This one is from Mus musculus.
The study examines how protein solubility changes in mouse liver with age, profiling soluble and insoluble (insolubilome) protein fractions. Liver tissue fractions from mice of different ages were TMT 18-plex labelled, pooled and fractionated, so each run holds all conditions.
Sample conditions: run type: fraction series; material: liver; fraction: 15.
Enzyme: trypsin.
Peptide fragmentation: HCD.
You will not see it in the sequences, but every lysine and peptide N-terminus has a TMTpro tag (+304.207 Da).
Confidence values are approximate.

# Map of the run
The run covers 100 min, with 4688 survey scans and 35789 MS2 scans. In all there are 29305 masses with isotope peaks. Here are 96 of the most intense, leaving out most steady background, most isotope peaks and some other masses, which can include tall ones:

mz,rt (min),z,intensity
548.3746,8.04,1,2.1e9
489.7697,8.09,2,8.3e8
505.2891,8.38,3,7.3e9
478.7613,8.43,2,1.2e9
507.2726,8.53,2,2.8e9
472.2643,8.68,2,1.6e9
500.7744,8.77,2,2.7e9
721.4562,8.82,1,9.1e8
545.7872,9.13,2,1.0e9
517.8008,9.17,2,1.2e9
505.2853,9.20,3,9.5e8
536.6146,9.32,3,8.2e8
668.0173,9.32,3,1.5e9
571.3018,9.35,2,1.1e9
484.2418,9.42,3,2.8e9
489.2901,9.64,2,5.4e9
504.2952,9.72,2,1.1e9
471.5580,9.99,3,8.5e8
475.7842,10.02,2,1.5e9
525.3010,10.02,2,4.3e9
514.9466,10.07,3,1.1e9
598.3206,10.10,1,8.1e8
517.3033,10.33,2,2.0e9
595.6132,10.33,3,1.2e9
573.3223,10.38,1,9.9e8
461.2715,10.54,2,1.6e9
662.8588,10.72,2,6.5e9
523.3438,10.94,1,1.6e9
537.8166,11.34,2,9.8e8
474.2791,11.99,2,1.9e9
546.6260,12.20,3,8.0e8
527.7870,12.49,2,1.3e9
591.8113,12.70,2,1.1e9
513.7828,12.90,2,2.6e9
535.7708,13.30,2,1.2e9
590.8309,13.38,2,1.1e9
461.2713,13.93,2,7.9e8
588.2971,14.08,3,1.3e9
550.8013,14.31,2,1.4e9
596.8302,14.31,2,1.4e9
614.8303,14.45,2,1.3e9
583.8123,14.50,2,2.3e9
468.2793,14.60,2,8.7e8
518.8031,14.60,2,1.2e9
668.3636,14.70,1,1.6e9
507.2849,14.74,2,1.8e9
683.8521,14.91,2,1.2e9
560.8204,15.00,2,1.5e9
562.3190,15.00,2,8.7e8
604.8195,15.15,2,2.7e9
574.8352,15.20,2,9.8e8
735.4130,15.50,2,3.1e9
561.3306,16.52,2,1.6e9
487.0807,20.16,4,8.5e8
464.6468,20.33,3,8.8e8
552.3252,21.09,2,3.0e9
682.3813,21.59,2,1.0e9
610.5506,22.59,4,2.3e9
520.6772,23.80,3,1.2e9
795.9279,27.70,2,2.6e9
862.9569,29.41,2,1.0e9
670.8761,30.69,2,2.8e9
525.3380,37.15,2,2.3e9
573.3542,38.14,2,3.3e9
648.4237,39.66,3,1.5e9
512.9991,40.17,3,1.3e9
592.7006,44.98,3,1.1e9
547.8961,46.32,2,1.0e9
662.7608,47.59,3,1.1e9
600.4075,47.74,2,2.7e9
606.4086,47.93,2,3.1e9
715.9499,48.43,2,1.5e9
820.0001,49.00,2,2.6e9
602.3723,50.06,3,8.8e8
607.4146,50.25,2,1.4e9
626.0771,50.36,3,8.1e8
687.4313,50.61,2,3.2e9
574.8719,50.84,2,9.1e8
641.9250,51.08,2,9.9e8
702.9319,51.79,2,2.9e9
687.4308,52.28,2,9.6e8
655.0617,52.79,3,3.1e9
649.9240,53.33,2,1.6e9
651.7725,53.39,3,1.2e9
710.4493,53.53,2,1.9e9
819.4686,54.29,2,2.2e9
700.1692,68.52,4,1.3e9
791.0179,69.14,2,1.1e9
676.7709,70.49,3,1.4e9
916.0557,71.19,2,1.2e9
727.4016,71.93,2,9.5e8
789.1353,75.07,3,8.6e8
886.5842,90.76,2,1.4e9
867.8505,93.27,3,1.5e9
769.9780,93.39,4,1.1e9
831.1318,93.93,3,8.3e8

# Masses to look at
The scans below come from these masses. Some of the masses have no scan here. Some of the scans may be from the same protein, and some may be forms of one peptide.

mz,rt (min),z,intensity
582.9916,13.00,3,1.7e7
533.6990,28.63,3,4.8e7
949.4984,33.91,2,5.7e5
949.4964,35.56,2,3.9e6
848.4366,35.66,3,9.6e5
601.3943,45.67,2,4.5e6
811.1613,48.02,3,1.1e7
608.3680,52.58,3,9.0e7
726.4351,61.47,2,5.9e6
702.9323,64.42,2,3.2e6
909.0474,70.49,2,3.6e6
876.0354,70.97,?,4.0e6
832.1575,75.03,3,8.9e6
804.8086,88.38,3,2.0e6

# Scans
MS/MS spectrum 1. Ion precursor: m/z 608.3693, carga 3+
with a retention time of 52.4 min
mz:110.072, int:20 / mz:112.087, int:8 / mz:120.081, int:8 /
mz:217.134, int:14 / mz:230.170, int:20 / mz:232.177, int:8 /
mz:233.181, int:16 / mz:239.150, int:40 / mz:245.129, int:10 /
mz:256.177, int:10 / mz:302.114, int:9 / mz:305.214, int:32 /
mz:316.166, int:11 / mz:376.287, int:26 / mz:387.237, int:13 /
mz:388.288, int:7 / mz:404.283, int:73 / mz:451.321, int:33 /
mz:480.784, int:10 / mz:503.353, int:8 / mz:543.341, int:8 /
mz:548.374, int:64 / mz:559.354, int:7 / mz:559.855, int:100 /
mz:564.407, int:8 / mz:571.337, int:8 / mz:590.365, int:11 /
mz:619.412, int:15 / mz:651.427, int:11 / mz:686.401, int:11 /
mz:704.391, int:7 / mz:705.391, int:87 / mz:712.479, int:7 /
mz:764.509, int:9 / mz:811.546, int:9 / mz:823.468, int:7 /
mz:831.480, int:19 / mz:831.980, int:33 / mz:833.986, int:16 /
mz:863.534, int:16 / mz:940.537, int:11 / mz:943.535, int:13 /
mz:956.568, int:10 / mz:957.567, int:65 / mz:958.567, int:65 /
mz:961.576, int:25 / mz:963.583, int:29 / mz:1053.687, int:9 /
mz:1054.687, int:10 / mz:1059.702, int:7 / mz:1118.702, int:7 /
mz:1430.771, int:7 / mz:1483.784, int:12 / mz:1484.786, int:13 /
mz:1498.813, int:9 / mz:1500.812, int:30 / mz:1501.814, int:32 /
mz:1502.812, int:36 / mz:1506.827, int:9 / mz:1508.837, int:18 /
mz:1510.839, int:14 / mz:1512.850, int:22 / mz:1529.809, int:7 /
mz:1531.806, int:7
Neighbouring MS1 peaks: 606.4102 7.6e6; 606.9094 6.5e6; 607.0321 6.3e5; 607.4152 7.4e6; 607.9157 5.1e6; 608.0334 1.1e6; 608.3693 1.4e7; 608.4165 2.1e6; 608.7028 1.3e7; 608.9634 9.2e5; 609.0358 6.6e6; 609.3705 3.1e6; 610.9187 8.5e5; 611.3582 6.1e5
Possible sequences:
- VWDVRPFAPK, probability 99%
Source protein: U5 small nuclear ribonucleoprotein 40 kDa protein (Snrnp40, Q6PE01)
Assignments: 112.087 [imm R-NH3], 120.081 [imm F], 305.214 [whole tag], 316.166 [internal PFA], 376.287 [a1], 404.283 [b1], 451.321 [y1], 480.784 [b5++], 548.374 [y2], 559.855 [y7++], 590.365 [b2], 619.412 [y3], 705.391 [b3], 863.534 [y5], 943.535 [b5-NH3], 1118.702 [y7]

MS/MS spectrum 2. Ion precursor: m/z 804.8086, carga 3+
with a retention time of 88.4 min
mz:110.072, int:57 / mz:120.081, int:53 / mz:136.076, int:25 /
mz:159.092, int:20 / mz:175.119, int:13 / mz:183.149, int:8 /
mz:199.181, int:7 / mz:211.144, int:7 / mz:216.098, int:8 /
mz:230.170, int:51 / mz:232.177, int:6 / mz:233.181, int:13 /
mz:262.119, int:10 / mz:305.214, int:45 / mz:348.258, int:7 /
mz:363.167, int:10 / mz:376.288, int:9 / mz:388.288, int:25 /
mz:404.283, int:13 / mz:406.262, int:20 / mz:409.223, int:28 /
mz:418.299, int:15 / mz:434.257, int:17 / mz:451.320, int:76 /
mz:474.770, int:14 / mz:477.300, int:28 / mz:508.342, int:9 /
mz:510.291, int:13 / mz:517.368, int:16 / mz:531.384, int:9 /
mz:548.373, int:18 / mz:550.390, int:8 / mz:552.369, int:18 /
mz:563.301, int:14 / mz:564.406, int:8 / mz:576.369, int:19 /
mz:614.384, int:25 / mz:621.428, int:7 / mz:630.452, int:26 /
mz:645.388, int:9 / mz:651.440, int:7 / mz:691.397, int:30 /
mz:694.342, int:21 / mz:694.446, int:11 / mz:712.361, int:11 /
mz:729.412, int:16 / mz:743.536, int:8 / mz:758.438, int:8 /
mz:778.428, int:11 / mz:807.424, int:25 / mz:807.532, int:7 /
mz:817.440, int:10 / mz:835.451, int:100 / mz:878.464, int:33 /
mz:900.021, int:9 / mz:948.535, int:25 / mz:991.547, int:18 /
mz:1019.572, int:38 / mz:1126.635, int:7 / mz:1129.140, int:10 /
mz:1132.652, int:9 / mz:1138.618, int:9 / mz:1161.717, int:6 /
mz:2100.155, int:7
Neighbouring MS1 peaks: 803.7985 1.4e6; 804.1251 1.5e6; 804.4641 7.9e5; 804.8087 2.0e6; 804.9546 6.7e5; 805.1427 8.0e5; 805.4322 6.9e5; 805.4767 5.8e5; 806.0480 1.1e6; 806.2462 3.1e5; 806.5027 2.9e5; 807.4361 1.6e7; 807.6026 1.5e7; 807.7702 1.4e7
Possible sequences:
- EEMLALFLKDYK, probability 99%
Source protein: GRB10-interacting GYF protein 2 (Gigyf2, Q6Y7W8)
Assignments: 120.081 [imm F], 136.076 [imm Y], 305.214 [whole tag], 406.262 [a1], 434.257 [b1], 451.320 [y1], 563.301 [b2], 614.384 [y2], 694.342 [b3], 729.412 [y3], 807.424 [b4], 878.464 [b5], 900.021 [b10++], 991.547 [b6], 1138.618 [b7], 1161.717 [y4]

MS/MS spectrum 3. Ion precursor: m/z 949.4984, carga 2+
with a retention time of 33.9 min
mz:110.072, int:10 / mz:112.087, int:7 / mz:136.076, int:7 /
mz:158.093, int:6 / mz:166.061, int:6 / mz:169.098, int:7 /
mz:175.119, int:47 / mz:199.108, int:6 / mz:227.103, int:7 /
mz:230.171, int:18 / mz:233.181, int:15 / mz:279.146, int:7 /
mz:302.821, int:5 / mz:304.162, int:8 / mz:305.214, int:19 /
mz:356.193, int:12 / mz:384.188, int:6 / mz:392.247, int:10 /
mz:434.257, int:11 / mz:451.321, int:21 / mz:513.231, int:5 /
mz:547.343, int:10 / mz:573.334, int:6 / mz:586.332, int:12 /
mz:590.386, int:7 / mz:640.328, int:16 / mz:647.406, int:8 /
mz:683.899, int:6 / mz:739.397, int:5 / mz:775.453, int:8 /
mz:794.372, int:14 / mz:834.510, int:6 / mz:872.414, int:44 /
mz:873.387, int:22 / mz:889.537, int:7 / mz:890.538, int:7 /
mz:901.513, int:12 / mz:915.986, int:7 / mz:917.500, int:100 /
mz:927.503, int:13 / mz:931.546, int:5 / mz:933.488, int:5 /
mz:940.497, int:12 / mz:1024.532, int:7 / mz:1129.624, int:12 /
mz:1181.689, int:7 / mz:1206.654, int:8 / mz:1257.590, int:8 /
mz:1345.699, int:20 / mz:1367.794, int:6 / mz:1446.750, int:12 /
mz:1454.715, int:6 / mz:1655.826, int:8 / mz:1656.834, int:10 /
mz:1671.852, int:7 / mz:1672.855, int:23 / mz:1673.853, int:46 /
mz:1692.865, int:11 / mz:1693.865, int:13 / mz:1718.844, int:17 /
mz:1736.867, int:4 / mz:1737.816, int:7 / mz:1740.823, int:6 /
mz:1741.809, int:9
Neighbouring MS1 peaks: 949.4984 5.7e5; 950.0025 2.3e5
Possible sequences:
- M[+15.9949]TSEVETNIVAVER, probability 99%
Source protein: ATP-binding cassette sub-family C member 2 (Abcc2, Q8VI47)
Assignments: 112.087 [imm R-NH3], 158.093 [y1-NH3], 175.119 [y1], 304.162 [y2], 305.214 [whole tag], 573.334 [y5], 640.328 [b3], 901.513 [y8], 917.500 [p-CH4SO++], 933.488 [b6-CH4SO], 940.497 [p-H2O++], 1129.624 [y10], 1345.699 [y12], 1446.750 [y13]

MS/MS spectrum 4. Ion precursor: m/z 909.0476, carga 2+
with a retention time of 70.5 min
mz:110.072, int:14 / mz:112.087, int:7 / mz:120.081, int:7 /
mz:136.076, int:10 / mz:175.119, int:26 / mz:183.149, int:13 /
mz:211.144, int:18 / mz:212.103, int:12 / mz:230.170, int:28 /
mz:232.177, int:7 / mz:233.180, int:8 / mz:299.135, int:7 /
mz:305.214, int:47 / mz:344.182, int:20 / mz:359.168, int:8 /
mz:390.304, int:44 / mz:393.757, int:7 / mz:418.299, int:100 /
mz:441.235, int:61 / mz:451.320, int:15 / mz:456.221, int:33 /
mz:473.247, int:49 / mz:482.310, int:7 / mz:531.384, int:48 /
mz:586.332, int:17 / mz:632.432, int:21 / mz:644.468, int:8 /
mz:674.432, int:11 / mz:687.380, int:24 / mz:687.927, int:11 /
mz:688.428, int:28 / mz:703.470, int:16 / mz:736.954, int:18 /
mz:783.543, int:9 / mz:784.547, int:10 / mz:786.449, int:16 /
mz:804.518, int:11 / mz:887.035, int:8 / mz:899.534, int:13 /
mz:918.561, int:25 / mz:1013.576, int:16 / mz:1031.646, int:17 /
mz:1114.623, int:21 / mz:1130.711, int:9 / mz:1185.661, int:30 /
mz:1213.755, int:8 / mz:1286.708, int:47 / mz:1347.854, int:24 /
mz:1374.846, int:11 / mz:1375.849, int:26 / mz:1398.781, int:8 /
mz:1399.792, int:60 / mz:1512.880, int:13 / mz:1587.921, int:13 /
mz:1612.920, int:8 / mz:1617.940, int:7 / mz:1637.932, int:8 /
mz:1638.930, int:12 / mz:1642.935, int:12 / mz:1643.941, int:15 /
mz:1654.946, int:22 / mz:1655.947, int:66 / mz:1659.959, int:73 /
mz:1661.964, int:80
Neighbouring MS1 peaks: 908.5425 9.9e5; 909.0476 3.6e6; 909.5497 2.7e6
Possible sequences:
- LLTATNLVTLPNSR, probability 99%
Source protein: E3 ubiquitin-protein ligase UBR5 (Ubr5, Q80TP3)
Assignments: 112.087 [imm R-NH3], 175.119 [y1], 183.149 [internal LP-CO], 211.144 [internal LP], 212.103 [internal PN], 299.135 [internal PNS], 305.214 [whole tag], 359.168 [y3-NH3], 390.304 [a1], 418.299 [b1], 456.221 [y4-NH3], 473.247 [y4], 531.384 [b2], 586.332 [y5], 632.432 [b3], 687.380 [y6], 703.470 [b4], 786.449 [y7], 804.518 [b5], 899.534 [y8], 918.561 [b6], 1013.576 [y9], 1031.646 [b7], 1114.623 [y10], 1130.711 [b8], 1185.661 [y11], 1213.755 [b9-H2O], 1286.708 [y12], 1399.792 [y13]

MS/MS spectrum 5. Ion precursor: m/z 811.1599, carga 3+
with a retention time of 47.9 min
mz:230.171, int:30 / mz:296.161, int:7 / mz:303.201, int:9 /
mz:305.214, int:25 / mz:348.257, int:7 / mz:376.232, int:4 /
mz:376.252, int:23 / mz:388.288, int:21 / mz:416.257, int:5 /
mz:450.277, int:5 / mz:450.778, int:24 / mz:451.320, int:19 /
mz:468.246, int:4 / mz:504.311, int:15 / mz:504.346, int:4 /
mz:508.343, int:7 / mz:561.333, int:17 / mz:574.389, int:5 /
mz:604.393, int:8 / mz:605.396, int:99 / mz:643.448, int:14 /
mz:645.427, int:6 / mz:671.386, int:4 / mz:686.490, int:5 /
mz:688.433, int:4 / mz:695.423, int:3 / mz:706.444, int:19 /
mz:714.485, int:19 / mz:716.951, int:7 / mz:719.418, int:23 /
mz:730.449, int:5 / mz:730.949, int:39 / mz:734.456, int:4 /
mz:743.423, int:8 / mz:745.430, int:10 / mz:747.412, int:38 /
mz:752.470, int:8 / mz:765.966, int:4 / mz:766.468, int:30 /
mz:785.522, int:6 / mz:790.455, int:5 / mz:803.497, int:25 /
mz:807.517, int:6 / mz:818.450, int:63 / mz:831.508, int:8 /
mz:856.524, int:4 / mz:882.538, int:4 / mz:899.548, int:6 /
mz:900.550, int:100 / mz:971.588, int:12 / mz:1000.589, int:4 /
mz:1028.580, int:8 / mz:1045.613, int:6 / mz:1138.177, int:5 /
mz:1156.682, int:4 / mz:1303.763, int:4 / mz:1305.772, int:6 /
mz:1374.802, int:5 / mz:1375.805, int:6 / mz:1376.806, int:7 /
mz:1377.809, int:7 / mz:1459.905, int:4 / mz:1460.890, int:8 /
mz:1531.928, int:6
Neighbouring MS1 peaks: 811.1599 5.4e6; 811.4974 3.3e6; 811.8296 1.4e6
Possible sequences:
- AQGWAPLKAPPTPGK, probability 99%
Source protein: Copine-1 (Cpne1, Q8C166)
Assignments: 296.161 [internal PPT], 303.201 [y3++], 305.214 [whole tag], 348.257 [a1], 376.252 [b1], 450.778 [y6++], 451.320 [y1], 504.311 [b2], 504.346 [internal KA], 508.343 [y2], 561.333 [b3], 605.396 [y3], 643.448 [internal PLK], 688.433 [y4-H2O], 706.444 [y4], 714.485 [internal APLK], 719.418 [a4], 730.949 [b8++], 747.412 [b4], 766.468 [b9++], 790.455 [a5], 803.497 [y5], 807.517 [y10++], 818.450 [b5], 882.538 [y6-H2O], 900.550 [y6], 971.588 [y7], 1000.589 [a7], 1028.580 [b7], 1460.890 [b8], 1531.928 [b9]

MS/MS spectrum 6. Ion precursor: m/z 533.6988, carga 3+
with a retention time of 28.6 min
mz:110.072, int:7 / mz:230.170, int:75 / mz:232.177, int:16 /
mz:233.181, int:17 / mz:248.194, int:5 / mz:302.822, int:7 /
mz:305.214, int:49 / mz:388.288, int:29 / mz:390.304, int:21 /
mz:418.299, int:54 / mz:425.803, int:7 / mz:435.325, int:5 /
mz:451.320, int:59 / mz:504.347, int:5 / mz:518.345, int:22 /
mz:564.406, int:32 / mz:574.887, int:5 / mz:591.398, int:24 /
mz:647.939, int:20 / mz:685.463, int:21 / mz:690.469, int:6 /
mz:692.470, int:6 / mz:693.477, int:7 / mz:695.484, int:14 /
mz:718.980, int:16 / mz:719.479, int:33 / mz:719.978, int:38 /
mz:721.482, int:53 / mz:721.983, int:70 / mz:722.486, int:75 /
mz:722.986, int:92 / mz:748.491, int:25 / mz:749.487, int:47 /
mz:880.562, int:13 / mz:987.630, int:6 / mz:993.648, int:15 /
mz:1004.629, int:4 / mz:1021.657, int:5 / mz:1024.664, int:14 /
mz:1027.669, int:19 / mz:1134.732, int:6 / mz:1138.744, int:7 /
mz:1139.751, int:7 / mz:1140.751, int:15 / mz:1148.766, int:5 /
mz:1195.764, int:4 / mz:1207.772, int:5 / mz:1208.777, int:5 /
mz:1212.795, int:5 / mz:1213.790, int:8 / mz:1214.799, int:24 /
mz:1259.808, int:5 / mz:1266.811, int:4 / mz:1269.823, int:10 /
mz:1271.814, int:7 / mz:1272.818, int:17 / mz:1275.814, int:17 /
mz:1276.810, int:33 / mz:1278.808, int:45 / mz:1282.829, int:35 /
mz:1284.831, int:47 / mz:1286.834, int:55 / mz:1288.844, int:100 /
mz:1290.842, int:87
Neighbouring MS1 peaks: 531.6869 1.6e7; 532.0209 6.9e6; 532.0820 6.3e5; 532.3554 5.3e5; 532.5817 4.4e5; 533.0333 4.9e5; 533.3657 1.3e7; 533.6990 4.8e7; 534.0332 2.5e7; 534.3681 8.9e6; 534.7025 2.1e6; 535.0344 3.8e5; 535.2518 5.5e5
Possible sequences:
- LKGAAVK, probability 50%
- other, probability 50%
Source protein: Calcium/calmodulin-dependent protein kinase type II subunit alpha (Camk2a, P11798), if the peptide is right
Assignments: 305.214 [whole tag], 390.304 [a1], 418.299 [b1], 425.803 [b2++], 451.320 [y1], 574.887 [b6++], 591.398 [y6++], 692.470 [y4], 749.487 [y5], 1148.766 [b6]

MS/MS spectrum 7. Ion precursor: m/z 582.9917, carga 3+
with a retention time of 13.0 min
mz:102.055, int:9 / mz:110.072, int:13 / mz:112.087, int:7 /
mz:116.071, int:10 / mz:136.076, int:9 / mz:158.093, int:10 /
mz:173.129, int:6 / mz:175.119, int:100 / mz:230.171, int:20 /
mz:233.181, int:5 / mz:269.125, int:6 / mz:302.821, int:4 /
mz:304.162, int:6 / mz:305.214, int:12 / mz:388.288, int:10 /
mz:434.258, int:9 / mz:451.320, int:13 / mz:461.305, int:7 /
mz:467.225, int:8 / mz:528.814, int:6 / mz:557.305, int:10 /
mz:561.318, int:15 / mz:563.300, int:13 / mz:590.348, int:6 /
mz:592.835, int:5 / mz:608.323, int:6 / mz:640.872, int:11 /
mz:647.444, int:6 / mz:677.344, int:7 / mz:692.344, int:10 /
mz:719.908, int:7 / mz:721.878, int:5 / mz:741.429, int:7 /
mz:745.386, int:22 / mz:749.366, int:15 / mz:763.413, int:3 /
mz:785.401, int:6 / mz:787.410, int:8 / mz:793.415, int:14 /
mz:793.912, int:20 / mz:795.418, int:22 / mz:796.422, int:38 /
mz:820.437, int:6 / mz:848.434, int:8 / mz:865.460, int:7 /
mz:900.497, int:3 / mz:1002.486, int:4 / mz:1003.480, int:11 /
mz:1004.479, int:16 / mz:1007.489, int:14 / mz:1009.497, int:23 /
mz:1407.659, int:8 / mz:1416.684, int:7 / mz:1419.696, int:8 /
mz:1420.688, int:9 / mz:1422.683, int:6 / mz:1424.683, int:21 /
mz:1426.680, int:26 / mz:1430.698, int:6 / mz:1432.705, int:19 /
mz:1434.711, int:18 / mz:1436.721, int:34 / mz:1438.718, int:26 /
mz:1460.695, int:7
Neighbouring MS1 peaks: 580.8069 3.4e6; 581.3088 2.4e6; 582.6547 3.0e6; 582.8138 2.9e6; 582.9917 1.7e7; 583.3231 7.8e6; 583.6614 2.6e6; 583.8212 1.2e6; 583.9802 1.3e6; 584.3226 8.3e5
Possible sequences:
- EEEGVKYER, probability 99%
Source protein: DEP domain-containing mTOR-interacting protein (Deptor, Q570Y9)
Assignments: 102.055 [imm E], 112.087 [imm R-NH3], 136.076 [imm Y], 158.093 [y1-NH3], 175.119 [y1], 304.162 [y2], 305.214 [whole tag], 434.258 [b1], 467.225 [y3], 563.300 [b2], 592.835 [y7++], 640.872 [b6++], 692.344 [b3], 749.366 [b4], 820.437 [a5], 848.434 [b5]

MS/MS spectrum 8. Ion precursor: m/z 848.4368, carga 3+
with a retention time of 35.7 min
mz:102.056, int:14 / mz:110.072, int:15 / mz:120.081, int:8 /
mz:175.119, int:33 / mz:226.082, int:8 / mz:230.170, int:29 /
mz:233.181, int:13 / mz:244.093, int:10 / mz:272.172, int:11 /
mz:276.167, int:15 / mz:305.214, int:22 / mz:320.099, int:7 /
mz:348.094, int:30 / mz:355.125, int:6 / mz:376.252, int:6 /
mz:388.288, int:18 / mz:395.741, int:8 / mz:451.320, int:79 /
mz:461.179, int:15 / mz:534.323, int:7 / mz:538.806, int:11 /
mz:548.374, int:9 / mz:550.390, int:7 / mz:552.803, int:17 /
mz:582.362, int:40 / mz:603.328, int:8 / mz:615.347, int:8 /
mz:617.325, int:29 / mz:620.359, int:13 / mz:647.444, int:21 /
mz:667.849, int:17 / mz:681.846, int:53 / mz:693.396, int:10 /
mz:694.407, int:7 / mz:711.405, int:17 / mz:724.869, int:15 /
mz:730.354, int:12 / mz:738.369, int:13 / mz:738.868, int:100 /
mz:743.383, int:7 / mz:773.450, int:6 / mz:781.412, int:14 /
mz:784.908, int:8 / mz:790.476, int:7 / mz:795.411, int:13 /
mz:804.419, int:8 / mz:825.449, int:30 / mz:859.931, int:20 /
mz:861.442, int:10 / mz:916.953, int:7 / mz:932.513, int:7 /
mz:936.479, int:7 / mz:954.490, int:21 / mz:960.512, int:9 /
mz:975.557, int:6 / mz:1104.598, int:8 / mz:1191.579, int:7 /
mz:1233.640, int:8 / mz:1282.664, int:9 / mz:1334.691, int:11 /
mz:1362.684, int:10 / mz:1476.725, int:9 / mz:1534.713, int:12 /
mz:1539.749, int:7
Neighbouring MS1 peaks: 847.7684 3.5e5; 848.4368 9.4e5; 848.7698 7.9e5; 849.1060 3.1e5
Possible sequences:
- RLSEGQEEENLENEMK, probability 99%
Source protein: Rab GTPase-binding effector protein 1 (Rabep1, O35551)
Assignments: 102.056 [imm E], 226.082 [internal EN-H2O], 244.093 [internal EN], 305.214 [whole tag], 395.741 [b4++], 451.320 [y1], 552.803 [b7++], 582.362 [y2], 617.325 [b8++], 681.846 [b9++], 693.396 [y3-H2O], 711.405 [y3], 730.354 [b10-NH3++], 738.868 [b10++], 773.450 [b4-NH3], 790.476 [b4], 795.411 [b11++], 825.449 [y4], 859.931 [b12++], 916.953 [b13++], 936.479 [y5-H2O], 954.490 [y5], 975.557 [b6], 1104.598 [b7], 1233.640 [b8], 1334.691 [a9], 1362.684 [b9], 1476.725 [b10]

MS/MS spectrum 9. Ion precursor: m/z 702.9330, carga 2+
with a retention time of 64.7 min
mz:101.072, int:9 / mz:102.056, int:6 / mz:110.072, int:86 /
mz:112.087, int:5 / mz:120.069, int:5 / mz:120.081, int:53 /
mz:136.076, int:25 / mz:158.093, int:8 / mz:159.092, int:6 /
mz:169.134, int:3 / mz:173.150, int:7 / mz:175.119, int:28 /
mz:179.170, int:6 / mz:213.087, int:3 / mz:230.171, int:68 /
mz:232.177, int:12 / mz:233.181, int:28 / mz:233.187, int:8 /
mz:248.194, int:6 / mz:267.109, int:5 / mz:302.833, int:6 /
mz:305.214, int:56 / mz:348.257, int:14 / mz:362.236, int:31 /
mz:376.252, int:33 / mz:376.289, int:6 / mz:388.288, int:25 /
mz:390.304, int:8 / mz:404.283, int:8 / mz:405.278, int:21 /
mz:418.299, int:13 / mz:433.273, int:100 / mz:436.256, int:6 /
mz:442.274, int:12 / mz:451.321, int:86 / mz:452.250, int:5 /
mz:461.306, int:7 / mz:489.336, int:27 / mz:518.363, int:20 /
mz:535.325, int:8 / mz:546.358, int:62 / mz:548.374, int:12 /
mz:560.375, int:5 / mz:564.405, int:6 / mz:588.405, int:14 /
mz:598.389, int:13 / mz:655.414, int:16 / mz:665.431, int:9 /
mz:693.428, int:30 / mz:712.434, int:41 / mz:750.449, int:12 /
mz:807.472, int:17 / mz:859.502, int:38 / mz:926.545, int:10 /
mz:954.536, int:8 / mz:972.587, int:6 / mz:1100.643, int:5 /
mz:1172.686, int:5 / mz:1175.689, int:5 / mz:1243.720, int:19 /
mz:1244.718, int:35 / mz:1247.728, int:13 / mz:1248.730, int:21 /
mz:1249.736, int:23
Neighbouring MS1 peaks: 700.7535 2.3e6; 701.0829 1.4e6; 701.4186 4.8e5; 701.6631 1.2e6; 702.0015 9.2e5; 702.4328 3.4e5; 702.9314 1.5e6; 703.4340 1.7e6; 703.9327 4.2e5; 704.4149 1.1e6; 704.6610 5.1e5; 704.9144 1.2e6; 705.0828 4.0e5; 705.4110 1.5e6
Possible sequences:
- GAIFGGFK, probability 99%
Source protein: Alcohol dehydrogenase 1 (Adh1, P00329)
Assignments: 120.081 [imm F], 305.214 [whole tag], 362.236 [b1], 405.278 [a2], 433.273 [b2], 451.321 [y1], 518.363 [a3], 546.358 [b3], 598.389 [y2], 655.414 [y3], 665.431 [a4], 693.428 [b4], 712.434 [y4], 750.449 [b5], 807.472 [b6], 859.502 [y5], 926.545 [a7], 954.536 [b7], 972.587 [y6]

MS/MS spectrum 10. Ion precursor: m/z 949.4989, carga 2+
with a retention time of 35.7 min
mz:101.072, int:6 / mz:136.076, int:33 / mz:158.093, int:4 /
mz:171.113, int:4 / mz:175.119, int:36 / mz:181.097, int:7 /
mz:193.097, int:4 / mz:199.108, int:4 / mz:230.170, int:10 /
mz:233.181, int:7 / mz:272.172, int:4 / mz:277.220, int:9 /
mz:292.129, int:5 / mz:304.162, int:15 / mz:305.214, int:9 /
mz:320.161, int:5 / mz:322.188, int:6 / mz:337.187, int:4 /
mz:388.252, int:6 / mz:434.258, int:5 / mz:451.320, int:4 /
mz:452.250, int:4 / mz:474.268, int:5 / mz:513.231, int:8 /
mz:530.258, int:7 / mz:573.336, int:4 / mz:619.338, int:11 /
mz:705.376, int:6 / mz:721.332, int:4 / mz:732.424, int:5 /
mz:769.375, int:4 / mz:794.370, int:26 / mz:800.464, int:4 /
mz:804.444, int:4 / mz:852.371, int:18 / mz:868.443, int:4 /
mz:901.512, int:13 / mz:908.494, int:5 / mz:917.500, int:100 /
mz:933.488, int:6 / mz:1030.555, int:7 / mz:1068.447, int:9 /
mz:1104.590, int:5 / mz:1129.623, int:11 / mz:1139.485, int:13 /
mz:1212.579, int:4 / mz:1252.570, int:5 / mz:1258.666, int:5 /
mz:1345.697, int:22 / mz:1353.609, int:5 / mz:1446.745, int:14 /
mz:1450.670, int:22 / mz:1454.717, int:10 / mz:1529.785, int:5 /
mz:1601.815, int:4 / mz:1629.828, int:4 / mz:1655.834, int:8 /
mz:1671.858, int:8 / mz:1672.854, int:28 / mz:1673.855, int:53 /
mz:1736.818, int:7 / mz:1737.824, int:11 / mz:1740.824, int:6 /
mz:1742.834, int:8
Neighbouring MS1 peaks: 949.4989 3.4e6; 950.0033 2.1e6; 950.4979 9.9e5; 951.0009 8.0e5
The same precursor as scan 3, but 2 min later. The peaks in common include scan 3's y1, y2, y5, y8, y10, y12 and y13.
Possible sequences:
- M[+15.9949]TSEVETNIVAVER, probability 99%
Source protein: ATP-binding cassette sub-family C member 2 (Abcc2, Q8VI47)
Assignments: 158.093 [y1-NH3], 175.119 [y1], 304.162 [y2], 305.214 [whole tag], 452.250 [b1], 474.268 [y4], 573.336 [y5], 705.376 [b4-CH4SO], 769.375 [b4], 800.464 [y7], 804.444 [b5-CH4SO], 868.443 [b5], 901.512 [y8], 917.500 [p-CH4SO++], 933.488 [b6-CH4SO], 1030.555 [y9], 1129.623 [y10], 1212.579 [b8], 1258.666 [y11], 1345.697 [y12], 1446.745 [y13]
Probably mixed in: GEGAIGSLDYTPEER (2+), giving 530.258 [y4], 619.338 [b4], 732.424 [b5], 794.370 [y6], 1104.590 [b9]

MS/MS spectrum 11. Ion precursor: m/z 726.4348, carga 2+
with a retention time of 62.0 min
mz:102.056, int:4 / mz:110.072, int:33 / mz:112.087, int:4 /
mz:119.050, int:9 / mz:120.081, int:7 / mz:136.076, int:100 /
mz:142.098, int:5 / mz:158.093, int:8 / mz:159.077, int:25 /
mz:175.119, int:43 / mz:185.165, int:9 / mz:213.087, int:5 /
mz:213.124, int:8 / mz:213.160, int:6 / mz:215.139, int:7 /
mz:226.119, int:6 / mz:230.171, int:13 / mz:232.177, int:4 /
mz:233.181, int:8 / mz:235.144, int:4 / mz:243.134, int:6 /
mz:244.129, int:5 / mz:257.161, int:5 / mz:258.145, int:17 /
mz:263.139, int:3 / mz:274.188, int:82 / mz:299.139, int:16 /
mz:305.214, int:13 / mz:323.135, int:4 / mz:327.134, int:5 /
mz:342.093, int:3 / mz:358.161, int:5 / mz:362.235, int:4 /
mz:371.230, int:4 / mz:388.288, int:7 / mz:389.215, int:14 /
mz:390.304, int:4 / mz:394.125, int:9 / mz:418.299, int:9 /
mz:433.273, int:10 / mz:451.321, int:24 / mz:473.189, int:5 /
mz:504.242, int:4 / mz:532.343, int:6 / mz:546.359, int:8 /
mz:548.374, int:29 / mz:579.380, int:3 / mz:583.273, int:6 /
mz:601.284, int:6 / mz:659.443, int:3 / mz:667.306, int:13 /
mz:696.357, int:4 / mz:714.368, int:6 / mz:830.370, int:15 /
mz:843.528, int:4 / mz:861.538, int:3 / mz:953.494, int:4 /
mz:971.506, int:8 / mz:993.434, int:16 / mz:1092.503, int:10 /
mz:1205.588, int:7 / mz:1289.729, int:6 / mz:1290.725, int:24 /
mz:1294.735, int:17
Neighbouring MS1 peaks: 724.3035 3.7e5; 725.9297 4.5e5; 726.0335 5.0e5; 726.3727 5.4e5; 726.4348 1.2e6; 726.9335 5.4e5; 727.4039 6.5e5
Possible sequences:
- GAILTTMLATR, probability 90%
Source protein: Calcium/calmodulin-dependent protein kinase type II subunit alpha (Camk2a, P11798) (or a close relative)
Assignments: 112.087 [imm R-NH3], 158.093 [y1-NH3], 175.119 [y1], 305.214 [whole tag], 362.235 [b1], 433.273 [b2], 546.359 [b3], 659.443 [b4], 843.528 [b6-H2O], 861.538 [b6]

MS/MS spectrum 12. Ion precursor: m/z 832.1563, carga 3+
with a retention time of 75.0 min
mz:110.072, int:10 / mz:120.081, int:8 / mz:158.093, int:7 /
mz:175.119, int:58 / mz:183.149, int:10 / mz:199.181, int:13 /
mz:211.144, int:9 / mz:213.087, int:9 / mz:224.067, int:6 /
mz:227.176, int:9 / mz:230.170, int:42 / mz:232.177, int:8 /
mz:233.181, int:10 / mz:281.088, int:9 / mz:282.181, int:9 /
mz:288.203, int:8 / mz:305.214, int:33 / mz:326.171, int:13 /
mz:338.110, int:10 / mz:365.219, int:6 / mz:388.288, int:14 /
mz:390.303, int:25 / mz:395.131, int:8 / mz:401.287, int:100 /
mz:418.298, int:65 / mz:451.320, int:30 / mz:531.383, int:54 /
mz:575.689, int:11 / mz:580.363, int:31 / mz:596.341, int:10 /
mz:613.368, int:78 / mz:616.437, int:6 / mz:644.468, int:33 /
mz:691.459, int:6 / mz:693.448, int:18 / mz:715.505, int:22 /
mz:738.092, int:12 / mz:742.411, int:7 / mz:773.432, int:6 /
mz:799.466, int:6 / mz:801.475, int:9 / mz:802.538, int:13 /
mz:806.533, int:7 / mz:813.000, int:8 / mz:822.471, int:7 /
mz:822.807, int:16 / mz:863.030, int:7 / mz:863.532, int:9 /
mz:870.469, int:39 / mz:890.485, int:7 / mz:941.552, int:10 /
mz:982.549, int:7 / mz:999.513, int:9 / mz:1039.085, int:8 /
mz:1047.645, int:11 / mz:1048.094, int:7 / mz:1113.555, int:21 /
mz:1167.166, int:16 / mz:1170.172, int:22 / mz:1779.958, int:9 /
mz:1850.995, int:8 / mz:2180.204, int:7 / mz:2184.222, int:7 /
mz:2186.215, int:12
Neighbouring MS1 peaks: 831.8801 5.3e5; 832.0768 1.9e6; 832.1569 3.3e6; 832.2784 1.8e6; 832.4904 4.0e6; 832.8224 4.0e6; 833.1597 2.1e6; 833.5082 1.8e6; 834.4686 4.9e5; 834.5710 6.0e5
Possible sequences:
- LLLASFKNEGAEPDLIR, probability 99%
Source protein: Syntaxin-8 (Stx8, O88983)
Assignments: 120.081 [imm F], 158.093 [y1-NH3], 175.119 [y1], 199.181 [internal LL-CO], 213.087 [internal PD], 227.176 [internal LL], 288.203 [y2], 305.214 [whole tag], 326.171 [internal PDL], 390.303 [a1], 401.287 [y3], 418.298 [b1], 531.383 [b2], 596.341 [y5-NH3], 613.368 [y5], 644.468 [b3], 691.459 [b7++], 715.505 [b4], 742.411 [y6], 773.432 [y11++], 802.538 [b5], 813.000 [b9++], 870.469 [y8], 890.485 [y13++], 941.552 [b12++], 982.549 [y15++], 999.513 [y9], 1039.085 [y16++], 1113.555 [y10], 1779.958 [y13], 1850.995 [y14]

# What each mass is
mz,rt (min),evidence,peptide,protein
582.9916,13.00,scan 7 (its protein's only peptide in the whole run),EEEGVKYER,Deptor (rests on one peptide)
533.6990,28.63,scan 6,LKGAAVK (only a guess),"Camk2a, if the peptide is right"
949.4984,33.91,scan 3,M[+15.9949]TSEVETNIVAVER,Abcc2
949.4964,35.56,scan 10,M[+15.9949]TSEVETNIVAVER,Abcc2
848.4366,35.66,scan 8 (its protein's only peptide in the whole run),RLSEGQEEENLENEMK,Rabep1 (rests on one peptide)
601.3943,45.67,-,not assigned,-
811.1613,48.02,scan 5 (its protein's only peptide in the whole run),AQGWAPLKAPPTPGK,Cpne1 (rests on one peptide)
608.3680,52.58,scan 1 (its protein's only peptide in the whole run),VWDVRPFAPK,Snrnp40 (rests on one peptide)
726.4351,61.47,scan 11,GAILTTMLATR,Camk2a (or a close relative)
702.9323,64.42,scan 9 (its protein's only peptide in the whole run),GAIFGGFK,Adh1 (rests on one peptide)
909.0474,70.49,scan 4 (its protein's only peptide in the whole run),LLTATNLVTLPNSR,Ubr5 (rests on one peptide)
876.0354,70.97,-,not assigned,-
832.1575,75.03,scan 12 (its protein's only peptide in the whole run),LLLASFKNEGAEPDLIR,Stx8 (rests on one peptide)
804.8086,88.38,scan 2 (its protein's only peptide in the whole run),EEMLALFLKDYK,Gigyf2 (rests on one peptide)